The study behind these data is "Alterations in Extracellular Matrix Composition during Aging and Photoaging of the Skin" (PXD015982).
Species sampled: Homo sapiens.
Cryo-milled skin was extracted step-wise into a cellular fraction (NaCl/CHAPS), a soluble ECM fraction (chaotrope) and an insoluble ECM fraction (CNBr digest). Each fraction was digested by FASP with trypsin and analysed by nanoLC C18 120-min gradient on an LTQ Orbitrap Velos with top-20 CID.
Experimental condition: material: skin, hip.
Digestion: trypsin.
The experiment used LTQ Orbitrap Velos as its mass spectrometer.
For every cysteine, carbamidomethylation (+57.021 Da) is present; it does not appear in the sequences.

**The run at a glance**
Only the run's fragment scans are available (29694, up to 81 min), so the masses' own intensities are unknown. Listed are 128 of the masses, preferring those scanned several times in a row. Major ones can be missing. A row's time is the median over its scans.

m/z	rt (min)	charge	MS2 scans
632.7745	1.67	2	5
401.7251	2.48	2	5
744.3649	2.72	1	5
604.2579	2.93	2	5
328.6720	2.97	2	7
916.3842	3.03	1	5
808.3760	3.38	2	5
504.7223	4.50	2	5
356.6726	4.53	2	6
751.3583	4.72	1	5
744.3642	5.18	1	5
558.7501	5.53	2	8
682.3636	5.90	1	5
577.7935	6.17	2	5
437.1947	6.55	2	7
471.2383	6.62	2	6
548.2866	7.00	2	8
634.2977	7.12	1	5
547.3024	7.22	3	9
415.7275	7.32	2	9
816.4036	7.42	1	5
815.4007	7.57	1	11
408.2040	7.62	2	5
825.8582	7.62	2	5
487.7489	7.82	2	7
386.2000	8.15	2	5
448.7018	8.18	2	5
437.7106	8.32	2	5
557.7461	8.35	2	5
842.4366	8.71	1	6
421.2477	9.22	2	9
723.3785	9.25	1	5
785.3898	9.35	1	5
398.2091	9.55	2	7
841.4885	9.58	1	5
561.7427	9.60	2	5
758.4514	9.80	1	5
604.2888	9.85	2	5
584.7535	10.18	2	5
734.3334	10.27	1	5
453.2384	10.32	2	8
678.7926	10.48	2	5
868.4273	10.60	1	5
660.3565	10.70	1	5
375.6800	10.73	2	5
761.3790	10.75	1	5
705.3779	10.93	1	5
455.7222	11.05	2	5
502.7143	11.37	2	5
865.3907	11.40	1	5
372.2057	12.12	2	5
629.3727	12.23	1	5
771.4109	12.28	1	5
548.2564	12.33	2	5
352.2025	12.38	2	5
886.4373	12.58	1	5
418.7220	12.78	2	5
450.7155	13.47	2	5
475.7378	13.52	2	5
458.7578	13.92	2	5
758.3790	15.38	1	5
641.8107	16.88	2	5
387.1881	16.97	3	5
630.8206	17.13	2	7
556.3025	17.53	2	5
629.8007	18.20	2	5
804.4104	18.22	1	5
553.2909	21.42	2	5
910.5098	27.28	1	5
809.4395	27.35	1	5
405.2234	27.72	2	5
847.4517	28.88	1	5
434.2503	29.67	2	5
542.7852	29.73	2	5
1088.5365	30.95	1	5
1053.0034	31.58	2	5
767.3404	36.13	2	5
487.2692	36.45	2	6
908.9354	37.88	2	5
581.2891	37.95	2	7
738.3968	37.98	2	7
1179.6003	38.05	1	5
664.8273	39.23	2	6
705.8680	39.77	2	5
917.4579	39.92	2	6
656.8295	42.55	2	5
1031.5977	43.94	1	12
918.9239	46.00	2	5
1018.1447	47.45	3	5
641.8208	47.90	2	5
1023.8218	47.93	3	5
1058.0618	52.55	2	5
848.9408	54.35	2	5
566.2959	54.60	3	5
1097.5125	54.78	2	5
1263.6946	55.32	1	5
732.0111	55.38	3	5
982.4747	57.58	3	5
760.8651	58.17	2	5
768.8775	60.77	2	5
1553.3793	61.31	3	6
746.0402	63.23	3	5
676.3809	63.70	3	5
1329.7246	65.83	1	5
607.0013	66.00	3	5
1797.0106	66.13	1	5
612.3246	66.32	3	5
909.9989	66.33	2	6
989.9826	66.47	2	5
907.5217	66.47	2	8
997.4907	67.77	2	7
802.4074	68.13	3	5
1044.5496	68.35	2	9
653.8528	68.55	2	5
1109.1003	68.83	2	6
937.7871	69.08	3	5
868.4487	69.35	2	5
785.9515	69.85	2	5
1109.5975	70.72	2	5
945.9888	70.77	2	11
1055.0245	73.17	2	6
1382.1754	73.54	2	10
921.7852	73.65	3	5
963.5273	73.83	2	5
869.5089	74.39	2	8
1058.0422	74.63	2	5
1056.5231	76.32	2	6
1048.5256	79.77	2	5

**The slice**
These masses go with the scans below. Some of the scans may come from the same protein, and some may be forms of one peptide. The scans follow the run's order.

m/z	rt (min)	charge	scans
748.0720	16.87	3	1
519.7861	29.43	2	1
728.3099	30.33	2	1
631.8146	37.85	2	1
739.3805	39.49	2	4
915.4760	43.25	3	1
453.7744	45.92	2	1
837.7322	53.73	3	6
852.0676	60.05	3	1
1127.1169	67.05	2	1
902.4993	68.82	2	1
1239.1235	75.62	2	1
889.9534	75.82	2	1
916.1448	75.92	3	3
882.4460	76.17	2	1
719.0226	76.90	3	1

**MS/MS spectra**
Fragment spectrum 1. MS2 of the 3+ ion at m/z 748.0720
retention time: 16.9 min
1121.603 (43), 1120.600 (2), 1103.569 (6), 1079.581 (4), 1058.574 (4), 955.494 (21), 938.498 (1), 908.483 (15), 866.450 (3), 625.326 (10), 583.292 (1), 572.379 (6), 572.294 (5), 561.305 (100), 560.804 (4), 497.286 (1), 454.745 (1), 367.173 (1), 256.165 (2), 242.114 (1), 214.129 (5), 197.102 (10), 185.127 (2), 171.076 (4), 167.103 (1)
Explained peaks: no assignments
Interpretation: none found

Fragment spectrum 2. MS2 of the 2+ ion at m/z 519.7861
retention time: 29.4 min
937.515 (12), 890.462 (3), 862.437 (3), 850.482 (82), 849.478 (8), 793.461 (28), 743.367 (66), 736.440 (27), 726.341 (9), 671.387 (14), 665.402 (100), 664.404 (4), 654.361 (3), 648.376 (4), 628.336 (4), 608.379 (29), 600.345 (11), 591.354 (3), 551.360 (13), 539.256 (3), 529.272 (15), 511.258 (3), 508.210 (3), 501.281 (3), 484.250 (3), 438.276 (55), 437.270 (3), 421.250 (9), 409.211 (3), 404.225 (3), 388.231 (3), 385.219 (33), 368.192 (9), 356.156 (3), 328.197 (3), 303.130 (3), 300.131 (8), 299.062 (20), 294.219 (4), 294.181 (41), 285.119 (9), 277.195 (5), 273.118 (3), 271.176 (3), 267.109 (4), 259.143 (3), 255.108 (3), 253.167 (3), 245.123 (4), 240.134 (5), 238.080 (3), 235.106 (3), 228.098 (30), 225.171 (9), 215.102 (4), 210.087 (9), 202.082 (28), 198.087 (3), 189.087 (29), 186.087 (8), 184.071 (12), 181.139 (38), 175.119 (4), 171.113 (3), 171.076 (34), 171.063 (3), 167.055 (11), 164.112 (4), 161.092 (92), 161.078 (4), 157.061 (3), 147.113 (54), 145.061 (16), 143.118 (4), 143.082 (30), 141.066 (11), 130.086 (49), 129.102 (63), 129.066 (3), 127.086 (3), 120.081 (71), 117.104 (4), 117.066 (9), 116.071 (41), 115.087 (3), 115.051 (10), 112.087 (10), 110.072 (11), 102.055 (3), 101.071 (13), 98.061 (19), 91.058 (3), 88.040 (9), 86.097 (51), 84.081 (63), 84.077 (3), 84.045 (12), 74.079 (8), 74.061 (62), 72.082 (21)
Explained peaks:
181.139: y1
294.219: y2
438.276: y4
551.360: y5
608.379: y6
665.402: y7
736.440: y8
793.461: y9
850.482: y10
937.515: y11
189.087: b2
303.130: b4
164.112: y1-NH3
277.195: y2-NH3
421.250: y4-NH3
591.354: y6-NH3
648.376: y7-NH3
388.231: y9-H2O++
171.076: b2-H2O
228.098: b3-H2O
285.119: b4-H2O
356.156: b5-H2O
74.061: a1
161.092: a2
101.071: int(GA-CO)
115.051: int(GG)
117.066: int(SG-CO)
129.066: int(GA)
143.118: int(GL-CO)
145.061: int(SG)
171.113: int(GL)
184.071: int(SGG-H2O)
186.087: int(GGA)
202.082: int(SGG)
273.118: int(SGGA)
86.097: imm L/I
Interpretation: TSGGAGGLGSLR(+6) (firm)

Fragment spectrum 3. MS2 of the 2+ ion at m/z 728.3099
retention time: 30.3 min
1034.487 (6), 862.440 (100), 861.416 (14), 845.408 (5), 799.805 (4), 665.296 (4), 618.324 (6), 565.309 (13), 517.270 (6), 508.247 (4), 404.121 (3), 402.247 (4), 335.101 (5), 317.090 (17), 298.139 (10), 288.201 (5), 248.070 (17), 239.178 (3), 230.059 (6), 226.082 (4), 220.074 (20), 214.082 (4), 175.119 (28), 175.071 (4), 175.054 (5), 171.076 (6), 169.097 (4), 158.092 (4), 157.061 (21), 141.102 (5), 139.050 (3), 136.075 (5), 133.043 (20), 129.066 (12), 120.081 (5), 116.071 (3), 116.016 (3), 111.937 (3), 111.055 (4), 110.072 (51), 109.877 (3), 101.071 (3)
Explained peaks:
175.119: y1
288.201: y2
402.247: y3
565.309: y4
862.440: y7
1034.487: y9
248.070: b2
335.101: b3
158.092: y1-NH3
845.408: y7-NH3
230.059: b2-H2O
317.090: b3-H2O
404.121: b4-H2O
133.043: a1
220.074: a2
141.102: int(PA-CO)
157.061: int(SS-H2O)
169.097: int(PA)
175.071: int(SS)
298.139: int(PAE)
136.075: imm Y
Interpretation: CSSSGDPAEYNLR (firm)

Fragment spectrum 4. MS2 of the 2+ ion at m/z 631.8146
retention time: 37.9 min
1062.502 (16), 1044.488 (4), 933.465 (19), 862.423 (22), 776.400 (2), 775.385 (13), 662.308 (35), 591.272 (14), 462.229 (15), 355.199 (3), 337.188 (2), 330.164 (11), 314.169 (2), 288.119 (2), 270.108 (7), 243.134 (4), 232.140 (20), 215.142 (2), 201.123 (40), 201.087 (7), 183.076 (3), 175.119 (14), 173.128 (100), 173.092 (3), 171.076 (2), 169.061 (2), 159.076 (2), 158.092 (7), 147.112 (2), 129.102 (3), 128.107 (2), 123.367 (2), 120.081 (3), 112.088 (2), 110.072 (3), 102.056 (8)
Explained peaks:
175.119: y1
232.140: y2
462.229: y4
591.272: y5
662.308: y6
775.385: y7
862.423: y8
933.465: y9
1062.502: y10
201.123: b2
330.164: b3
158.092: y1-NH3
1044.488: y10-H2O
173.128: a2
159.076: int(AS)
173.092: int(EA-CO)
183.076: int(EA-H2O)
201.087: int(EA)
243.134: int(LE)
270.108: int(EAS-H2O)
288.119: int(EAS)
314.169: int(LEA)
102.056: imm E
112.088: imm R-NH3
Interpretation: SLEASLAETEGR (firm)

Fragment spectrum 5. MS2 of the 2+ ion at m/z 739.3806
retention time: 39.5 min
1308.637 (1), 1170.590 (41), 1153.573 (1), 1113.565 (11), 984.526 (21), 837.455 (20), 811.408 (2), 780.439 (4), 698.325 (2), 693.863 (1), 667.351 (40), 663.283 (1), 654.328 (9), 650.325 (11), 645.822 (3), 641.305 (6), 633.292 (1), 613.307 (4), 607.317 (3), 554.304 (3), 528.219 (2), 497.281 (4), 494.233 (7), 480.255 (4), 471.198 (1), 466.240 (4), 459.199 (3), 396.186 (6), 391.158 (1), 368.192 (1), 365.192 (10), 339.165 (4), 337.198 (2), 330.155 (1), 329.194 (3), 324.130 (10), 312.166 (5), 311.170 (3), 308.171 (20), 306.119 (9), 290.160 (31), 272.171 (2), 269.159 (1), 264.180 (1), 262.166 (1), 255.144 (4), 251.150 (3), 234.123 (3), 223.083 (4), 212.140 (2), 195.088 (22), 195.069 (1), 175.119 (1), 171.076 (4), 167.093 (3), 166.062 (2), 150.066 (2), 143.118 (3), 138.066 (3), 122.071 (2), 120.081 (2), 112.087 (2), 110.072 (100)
Explained peaks: no assignments
Interpretation: unidentified

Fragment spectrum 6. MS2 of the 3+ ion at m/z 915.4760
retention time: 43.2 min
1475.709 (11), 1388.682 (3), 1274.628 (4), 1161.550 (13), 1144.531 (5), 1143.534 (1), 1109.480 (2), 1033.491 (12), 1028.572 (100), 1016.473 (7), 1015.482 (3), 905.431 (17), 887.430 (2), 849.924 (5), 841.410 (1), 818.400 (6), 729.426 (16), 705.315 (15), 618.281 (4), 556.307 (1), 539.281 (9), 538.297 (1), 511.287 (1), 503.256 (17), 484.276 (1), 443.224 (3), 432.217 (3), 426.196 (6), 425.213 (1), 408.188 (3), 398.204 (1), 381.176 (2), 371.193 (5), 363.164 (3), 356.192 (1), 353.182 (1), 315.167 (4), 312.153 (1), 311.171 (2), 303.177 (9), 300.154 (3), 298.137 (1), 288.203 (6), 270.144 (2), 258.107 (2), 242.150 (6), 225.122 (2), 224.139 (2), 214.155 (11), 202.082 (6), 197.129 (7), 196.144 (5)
Explained peaks: no assignments
Interpretation: none found

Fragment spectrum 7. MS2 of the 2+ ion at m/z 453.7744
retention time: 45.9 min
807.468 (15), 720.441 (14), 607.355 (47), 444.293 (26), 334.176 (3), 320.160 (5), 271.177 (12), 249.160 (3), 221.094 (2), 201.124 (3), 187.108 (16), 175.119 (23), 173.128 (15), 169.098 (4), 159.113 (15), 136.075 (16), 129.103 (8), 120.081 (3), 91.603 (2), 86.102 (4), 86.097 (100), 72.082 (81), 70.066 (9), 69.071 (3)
Explained peaks:
175.119: y1
444.293: y4
607.355: y5
720.441: y6
807.468: y7
187.108: b2
271.177: y2-NH3
169.098: b2-H2O
159.113: a2
173.128: int(SI-CO)
201.124: int(SI)
221.094: int(YG)
320.160: int(YGV)
334.176: int(IYG)
72.082: imm V
86.097: imm L/I
136.075: imm Y
Interpretation: VSIYGVIR (firm)

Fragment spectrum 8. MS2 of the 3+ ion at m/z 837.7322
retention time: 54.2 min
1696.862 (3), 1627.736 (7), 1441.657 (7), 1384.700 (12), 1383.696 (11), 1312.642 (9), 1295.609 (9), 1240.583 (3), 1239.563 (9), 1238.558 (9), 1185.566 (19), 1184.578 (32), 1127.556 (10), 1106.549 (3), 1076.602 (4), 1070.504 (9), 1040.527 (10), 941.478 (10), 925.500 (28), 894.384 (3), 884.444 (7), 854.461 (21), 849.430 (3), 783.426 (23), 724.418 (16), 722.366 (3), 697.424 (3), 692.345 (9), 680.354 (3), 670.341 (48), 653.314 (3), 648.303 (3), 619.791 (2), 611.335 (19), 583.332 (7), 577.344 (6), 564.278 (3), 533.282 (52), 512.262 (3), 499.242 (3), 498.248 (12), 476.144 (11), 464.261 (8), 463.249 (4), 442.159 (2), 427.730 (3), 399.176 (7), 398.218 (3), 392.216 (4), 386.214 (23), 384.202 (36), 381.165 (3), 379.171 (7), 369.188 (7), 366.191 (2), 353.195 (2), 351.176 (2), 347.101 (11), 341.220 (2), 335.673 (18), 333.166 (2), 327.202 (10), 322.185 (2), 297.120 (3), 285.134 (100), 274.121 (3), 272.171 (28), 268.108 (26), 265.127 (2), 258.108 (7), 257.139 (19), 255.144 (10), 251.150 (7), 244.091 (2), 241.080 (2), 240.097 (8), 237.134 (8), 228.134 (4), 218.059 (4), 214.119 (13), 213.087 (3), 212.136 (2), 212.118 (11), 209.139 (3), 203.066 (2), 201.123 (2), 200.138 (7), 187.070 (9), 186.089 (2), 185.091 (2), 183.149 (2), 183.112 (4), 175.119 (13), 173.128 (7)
Explained peaks:
175.119: y1
272.171: y2
386.214: y3
533.282: y4
670.341: y5
335.673: y5++
783.426: y6
392.216: y6++
854.461: y7
427.730: y7++
925.500: y8
463.249: y8++
1040.527: y9
1127.556: y10
564.278: y10++
1184.578: y11
1312.642: y12
1627.736: y15
894.384: y16++
285.134: b2
384.202: b3
498.248: b4
611.335: b5
724.418: b6
884.444: b7
941.478: b8
1070.504: b9
255.144: y2-NH3
369.188: y3-NH3
653.314: y5-NH3
512.262: y9-NH3++
1295.609: y12-NH3
648.303: y12-NH3++
366.191: b3-H2O
257.139: a2
583.332: a5
186.089: int(QG)
187.070: int(GE)
200.138: int(NL-CO)
203.066: int(SD)
209.139: int(HV-CO)
214.119: int(VN)
218.059: int(CG)
228.134: int(NL)
237.134: int(HV)
240.097: int(EQ-H2O)
251.150: int(LH)
258.108: int(EQ)
274.121: int(LC)
322.185: int(ALH)
327.202: int(VNL)
341.220: int(NLL)
347.101: int(CGE)
351.176: int(HVN)
398.218: int(LHF)
399.176: int(HFN)
464.261: int(HVNL)
476.144: int(CGEE)
Interpretation: FHVNLLCGEEQGSDAALHFNPR (firm)

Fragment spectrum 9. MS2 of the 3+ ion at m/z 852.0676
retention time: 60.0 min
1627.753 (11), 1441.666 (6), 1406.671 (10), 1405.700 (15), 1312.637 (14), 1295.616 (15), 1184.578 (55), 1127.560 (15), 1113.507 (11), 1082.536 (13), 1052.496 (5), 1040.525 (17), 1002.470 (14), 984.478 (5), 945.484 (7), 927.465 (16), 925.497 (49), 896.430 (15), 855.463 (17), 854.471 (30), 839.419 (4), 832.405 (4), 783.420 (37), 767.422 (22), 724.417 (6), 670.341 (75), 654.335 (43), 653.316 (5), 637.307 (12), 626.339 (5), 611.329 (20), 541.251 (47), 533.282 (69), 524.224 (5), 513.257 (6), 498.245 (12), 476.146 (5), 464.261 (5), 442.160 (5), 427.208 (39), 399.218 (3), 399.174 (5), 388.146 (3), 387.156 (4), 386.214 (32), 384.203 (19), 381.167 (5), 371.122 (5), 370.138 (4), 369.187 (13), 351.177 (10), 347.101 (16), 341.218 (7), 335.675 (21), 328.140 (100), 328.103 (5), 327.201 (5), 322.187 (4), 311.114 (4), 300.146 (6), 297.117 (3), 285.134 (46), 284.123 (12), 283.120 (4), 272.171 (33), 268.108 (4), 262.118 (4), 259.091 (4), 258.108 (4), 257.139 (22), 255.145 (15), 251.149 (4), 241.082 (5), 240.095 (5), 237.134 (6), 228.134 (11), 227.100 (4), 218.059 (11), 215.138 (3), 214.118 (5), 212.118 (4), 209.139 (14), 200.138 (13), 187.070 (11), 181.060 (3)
Compared with scan 8, the neutral mass is about 43.01 Da heavier. Recurring here: scan 8's y6, y7, y8, y9, y10, y11, y12 and y15. Moved by the same mass: that scan's b2 to 328.140, b3 to 427.208, b4 to 541.251, b5 to 654.335, b6 to 767.422.
Explained peaks:
272.171: y2
386.214: y3
533.282: y4
670.341: y5
335.675: y5++
783.420: y6
854.471: y7
925.497: y8
1040.525: y9
1127.560: y10
1184.578: y11
1312.637: y12
1441.666: y13
1627.753: y15
328.140: b2
427.208: b3
541.251: b4
654.335: b5
767.422: b6
984.478: b8
1113.507: b9
255.145: y2-NH3
369.187: y3-NH3
653.316: y5-NH3
1295.616: y12-NH3
524.224: b4-NH3
637.307: b5-NH3
300.146: a2
399.218: a3
513.257: a4
626.339: a5
187.070: int(GE)
200.138: int(NL-CO)
209.139: int(HV-CO)
214.118: int(VN)
218.059: int(CG)
228.134: int(NL)
237.134: int(HV)
240.095: int(EQ-H2O)
241.082: int(EE-H2O)
251.149: int(LH)
257.139: int(HF-CO)
258.108: int(EQ)
259.091: int(EE)
262.118: int(FN)
285.134: int(HF)
322.187: int(ALH)
327.201: int(VNL)
341.218: int(NLL)
347.101: int(CGE)
351.177: int(HVN)
388.146: int(QGSD)
399.174: int(HFN)
464.261: int(HVNL)
476.146: int(CGEE)
Interpretation: (carb)-FHVNLLCGEEQGSDAALHFNPR (good)

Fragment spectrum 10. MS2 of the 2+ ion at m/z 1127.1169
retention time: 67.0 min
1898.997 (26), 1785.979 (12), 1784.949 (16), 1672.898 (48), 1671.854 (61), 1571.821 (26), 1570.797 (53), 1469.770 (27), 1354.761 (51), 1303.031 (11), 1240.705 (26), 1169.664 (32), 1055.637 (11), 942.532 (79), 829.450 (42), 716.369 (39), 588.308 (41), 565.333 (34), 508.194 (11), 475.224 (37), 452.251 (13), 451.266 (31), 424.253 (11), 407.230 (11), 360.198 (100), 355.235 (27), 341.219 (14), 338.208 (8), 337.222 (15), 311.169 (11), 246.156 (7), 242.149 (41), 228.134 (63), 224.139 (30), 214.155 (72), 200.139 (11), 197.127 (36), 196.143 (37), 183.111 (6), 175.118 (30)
Explained peaks:
175.118: y1
246.156: y2
360.198: y3
475.224: y4
588.308: y5
716.369: y6
829.450: y7
942.532: y8
1169.664: y10
1240.705: y11
1469.770: y13
1570.797: y14
1671.854: y15
1784.949: y16
1898.997: y17
242.149: b2
355.235: b3
224.139: b2-H2O
337.222: b3-H2O
338.208: b3-NH3
451.266: b4-H2O
452.251: b4-NH3
565.333: b5-NH3
214.155: a2
200.139: int(LN-CO)
228.134: int(LN)
341.219: int(ILN)
Interpretation: QILNLTTDNANILLQIDNAR (firm)

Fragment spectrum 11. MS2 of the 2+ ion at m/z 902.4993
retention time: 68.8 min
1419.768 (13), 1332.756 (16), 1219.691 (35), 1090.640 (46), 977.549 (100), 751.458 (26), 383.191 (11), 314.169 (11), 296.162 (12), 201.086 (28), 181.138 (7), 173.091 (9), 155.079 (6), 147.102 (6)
Explained peaks:
977.549: y8
1090.640: y9
1219.691: y10
201.086: b2
173.091: a2
Interpretation: AEAGRVELELSMTKLR picked at isotope +1 (tentative)

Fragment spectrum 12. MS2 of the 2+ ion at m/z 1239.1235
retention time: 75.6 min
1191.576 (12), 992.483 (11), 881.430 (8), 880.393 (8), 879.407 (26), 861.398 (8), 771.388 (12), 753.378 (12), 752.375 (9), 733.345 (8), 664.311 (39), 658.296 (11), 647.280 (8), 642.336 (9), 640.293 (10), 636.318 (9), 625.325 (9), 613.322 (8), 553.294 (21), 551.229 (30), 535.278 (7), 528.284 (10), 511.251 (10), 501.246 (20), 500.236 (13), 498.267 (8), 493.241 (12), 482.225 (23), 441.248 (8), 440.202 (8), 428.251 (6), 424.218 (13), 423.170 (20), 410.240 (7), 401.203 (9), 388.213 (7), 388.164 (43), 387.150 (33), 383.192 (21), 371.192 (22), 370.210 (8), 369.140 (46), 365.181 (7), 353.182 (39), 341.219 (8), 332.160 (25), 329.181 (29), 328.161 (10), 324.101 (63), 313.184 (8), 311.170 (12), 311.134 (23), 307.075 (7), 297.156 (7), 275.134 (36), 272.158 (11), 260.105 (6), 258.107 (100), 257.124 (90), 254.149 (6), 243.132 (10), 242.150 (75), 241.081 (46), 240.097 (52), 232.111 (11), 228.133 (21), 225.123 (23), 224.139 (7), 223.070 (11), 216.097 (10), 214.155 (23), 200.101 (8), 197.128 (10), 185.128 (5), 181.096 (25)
Explained peaks:
275.134: y2
388.213: y3
324.101: b2
423.170: b3
551.229: b4
664.311: b5
879.407: b7
992.483: b8
1191.576: b10
257.124: y2-H2O
258.107: y2-NH3
370.210: y3-H2O
371.192: y3-NH3
498.267: y4-H2O
647.280: b5-NH3
733.345: b6-H2O
861.398: b7-H2O
636.318: a5
254.149: int(ISA-H2O)
272.158: int(ISA)
311.170: int(QLS-H2O)
313.184: int(IQA)
328.161: int(QAQ)
329.181: int(QLS)
341.219: int(VQL)
369.140: int(EEQ-H2O)
387.150: int(EEQ)
388.164: int(CVQ)
401.203: int(SALE)
428.251: int(VQLS)
441.248: int(QIQA)
500.236: int(LEEQ)
501.246: int(CVQL)
Interpretation: YCVQLSQIQAQISALEEQLQQ (good)

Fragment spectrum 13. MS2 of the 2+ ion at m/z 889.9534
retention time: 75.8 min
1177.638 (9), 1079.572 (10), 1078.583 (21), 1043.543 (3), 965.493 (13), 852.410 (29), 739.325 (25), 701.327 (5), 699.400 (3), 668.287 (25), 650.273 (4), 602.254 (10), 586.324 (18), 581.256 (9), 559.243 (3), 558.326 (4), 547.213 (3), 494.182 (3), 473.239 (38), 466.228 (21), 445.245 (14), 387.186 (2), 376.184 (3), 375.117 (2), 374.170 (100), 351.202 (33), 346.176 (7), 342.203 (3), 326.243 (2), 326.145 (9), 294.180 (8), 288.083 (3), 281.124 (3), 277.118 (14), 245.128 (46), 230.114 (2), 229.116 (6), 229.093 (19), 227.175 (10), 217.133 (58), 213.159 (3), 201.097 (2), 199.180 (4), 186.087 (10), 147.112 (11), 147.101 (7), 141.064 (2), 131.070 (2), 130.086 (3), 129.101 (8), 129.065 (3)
Explained peaks:
147.112: y1
294.180: y2
351.202: y3
466.228: y4
581.256: y5
668.287: y6
739.325: y7
852.410: y8
965.493: y9
1078.583: y10
1177.638: y11
229.093: b2
326.145: b3
602.254: b5
701.327: b6
129.101: y1-H2O
130.086: y1-NH3
650.273: y6-H2O
201.097: a2
288.083: int(DDG)
326.243: int(VLI)
342.203: int(EVL)
374.170: int(PFE)
375.117: int(SDDG)
376.184: int(FEV)
387.186: int(IASD)
473.239: int(PFEV)
586.324: int(PFEVL)
Interpretation: (carb)-GQPFEVLIIASDDGFK (good)

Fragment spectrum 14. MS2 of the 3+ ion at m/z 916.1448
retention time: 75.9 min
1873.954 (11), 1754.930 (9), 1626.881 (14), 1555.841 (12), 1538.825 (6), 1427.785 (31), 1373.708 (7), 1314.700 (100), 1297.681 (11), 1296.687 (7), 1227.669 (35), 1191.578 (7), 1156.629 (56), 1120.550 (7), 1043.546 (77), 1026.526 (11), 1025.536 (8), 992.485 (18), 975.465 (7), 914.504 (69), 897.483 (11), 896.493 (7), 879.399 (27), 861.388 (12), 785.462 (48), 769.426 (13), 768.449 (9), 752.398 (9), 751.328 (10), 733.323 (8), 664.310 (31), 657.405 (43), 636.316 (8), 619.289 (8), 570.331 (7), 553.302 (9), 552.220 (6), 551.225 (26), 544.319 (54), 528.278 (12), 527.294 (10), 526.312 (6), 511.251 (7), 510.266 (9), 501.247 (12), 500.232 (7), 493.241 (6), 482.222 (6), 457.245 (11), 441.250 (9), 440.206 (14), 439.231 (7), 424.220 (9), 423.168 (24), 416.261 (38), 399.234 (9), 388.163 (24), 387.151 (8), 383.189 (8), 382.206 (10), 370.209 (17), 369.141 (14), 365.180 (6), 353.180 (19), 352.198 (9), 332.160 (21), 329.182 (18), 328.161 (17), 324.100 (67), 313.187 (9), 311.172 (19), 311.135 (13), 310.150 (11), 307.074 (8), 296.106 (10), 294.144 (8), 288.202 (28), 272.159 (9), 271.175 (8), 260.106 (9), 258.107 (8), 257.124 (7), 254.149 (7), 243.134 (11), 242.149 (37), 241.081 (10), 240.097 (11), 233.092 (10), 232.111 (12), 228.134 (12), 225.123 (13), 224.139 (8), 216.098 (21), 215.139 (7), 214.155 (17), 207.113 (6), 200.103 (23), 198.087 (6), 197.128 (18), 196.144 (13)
Against scan 12, this peptide measures about 269.18 Da heavier. Shared peaks include that scan's b2, b3, b4, b5, b7, b8 and b10. Moved by the same mass: that scan's y2 to 544.319 (y4 here), y3 to 657.405 (y5 here).
Explained peaks:
288.202: y2
416.261: y3
544.319: y4
657.405: y5
785.462: y6
914.504: y7
1043.546: y8
1156.629: y9
1227.669: y10
1314.700: y11
1427.785: y12
1555.841: y13
1626.881: y14
1754.930: y15
324.100: b2
423.168: b3
551.225: b4
664.310: b5
879.399: b7
992.485: b8
1120.550: b9
1191.578: b10
271.175: y2-NH3
399.234: y3-NH3
526.312: y4-H2O
527.294: y4-NH3
896.493: y7-H2O
897.483: y7-NH3
1025.536: y8-H2O
1026.526: y8-NH3
1296.687: y11-H2O
1297.681: y11-NH3
1538.825: y13-NH3
769.426: y13-H2O++
861.388: b7-H2O
975.465: b8-NH3
296.106: a2
636.316: a5
1373.708: parent++
198.087: int(SQ-H2O)
200.103: int(QA)
214.155: int(QL-CO)
215.139: int(LE-CO)
216.098: int(SQ)
225.123: int(LE-H2O)
228.134: int(VQ)
232.111: int(CV-CO)
240.097: int(EQ-H2O)
242.149: int(QL)
243.134: int(LE)
254.149: int(ISA-H2O)
257.124: int(QQ)
258.107: int(EQ)
260.106: int(CV)
272.159: int(ISA)
311.172: int(QLS-H2O)
313.187: int(IQA)
328.161: int(QAQ)
329.182: int(QLS)
369.141: int(EEQ-H2O)
370.209: int(QIQ)
387.151: int(EEQ)
388.163: int(CVQ)
500.232: int(LEEQ)
501.247: int(CVQL)
Interpretation: YCVQLSQIQAQISALEEQLQQIR (firm)

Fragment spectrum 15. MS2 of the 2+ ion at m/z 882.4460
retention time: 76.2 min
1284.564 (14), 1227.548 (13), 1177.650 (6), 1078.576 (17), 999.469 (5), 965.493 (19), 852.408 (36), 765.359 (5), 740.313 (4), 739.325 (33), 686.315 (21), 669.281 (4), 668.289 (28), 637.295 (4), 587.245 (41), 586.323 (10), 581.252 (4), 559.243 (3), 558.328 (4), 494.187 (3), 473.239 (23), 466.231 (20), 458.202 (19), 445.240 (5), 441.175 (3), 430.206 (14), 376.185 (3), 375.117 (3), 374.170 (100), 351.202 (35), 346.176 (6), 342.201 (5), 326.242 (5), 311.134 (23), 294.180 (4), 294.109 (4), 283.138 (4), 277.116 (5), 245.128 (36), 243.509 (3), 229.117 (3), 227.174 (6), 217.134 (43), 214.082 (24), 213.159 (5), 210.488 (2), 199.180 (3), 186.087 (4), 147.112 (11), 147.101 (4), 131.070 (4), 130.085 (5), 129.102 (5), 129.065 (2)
Compared with scan 13, this peptide measures about 15.01 Da lighter. Shared peaks include scan 13's y4, y5, y6, y7, y8, y9, y10 and y11. Shifted by that mass: scan 13's b2 to 214.082, b3 to 311.134, b5 to 587.245, b6 to 686.315.
Explained peaks:
147.112: y1
294.180: y2
351.202: y3
466.231: y4
581.252: y5
668.289: y6
739.325: y7
852.408: y8
965.493: y9
1078.576: y10
1177.650: y11
214.082: b2
311.134: b3
458.202: b4
587.245: b5
686.315: b6
129.102: y1-H2O
130.085: y1-NH3
294.109: b3-NH3
441.175: b4-NH3
669.281: b6-NH3
186.087: a2
283.138: a3
430.206: a4
199.180: int(LI-CO)
213.159: int(VL)
217.134: int(PF-CO)
227.174: int(LI)
229.117: int(EV)
245.128: int(PF)
277.116: int(FE)
326.242: int(VLI)
342.201: int(EVL)
374.170: int(PFE)
375.117: int(SDDG)
376.185: int(FEV)
473.239: int(PFEV)
586.323: int(PFEVL)
Interpretation: (fo)-GQPFEVLIIASDDGFK (good)

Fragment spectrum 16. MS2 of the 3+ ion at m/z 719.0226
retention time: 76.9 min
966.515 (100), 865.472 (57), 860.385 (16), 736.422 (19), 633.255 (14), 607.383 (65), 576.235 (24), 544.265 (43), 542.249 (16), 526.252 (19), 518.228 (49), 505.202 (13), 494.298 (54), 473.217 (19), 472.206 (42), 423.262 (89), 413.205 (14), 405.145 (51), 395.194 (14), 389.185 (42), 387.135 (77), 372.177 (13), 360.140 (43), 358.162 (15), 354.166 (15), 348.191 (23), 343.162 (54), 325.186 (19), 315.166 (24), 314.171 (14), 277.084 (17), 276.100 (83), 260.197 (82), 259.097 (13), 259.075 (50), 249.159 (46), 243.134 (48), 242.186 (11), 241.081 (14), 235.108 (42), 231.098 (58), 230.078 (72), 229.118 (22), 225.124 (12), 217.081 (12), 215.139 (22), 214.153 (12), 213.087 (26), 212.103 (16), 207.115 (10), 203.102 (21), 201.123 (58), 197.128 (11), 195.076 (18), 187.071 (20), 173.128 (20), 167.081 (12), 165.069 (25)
Explained peaks:
260.197: y2
423.262: y3
494.298: y4
607.383: y5
736.422: y6
865.472: y7
966.515: y8
230.078: b2
343.162: b3
472.206: b4
860.385: b7
242.186: y2-H2O
315.166: a3
314.171: int(ELA)
348.191: int(LAY)
354.166: int(EEL-H2O)
358.162: int(DLE)
360.140: int(TEE)
372.177: int(EEL)
387.135: int(EM(ox)Q-H2O)
389.185: int(M(ox)QI)
405.145: int(EM(ox)Q)
518.228: int(LEM(ox)Q)
Interpretation: (carb)-ADLEM(ox)QIESLTEELAYLK (good)

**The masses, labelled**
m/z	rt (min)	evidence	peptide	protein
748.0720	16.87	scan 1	not assigned	-
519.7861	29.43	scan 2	TSGGAGGLGSLR(+6)	DES
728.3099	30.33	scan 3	CSSSGDPAEYNLR	LMNA
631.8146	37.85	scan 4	SLEASLAETEGR	KRT10 (or a close relative)
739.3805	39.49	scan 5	not assigned	-
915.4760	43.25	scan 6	not assigned	-
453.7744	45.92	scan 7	VSIYGVIR	TNC
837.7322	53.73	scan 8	FHVNLLCGEEQGSDAALHFNPR	LGALS7
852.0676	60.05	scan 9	(carb)-FHVNLLCGEEQGSDAALHFNPR	LGALS7
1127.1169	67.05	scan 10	QILNLTTDNANILLQIDNAR	KRT10 (or a close relative)
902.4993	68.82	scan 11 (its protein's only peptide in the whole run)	AEAGRVELELSMTKLR picked at isotope +1 (only a guess)	CROCC, if the peptide is right (rests on one peptide)
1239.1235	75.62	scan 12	YCVQLSQIQAQISALEEQLQQ	KRT10 (or a close relative)
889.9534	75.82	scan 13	(carb)-GQPFEVLIIASDDGFK	LGALS7
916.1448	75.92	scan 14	YCVQLSQIQAQISALEEQLQQIR	KRT10 (or a close relative)
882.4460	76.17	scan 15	(fo)-GQPFEVLIIASDDGFK	LGALS7
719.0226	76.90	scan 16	(carb)-ADLEM(ox)QIESLTEELAYLK	KRT10 (or a close relative)

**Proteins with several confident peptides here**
- Scans 4, 10, 12, 14 and 16: 5 peptides of Keratin, type I cytoskeletal 10 (KRT10, P13645). These scans cover residues 209-228, 267-284 and 388-422 of its 584 residues.
- Scans 8, 9, 13 and 15: 2 peptides of Galectin-7 (LGALS7, P47929). These scans cover residues 33-54 and 84-99 of its 136 residues.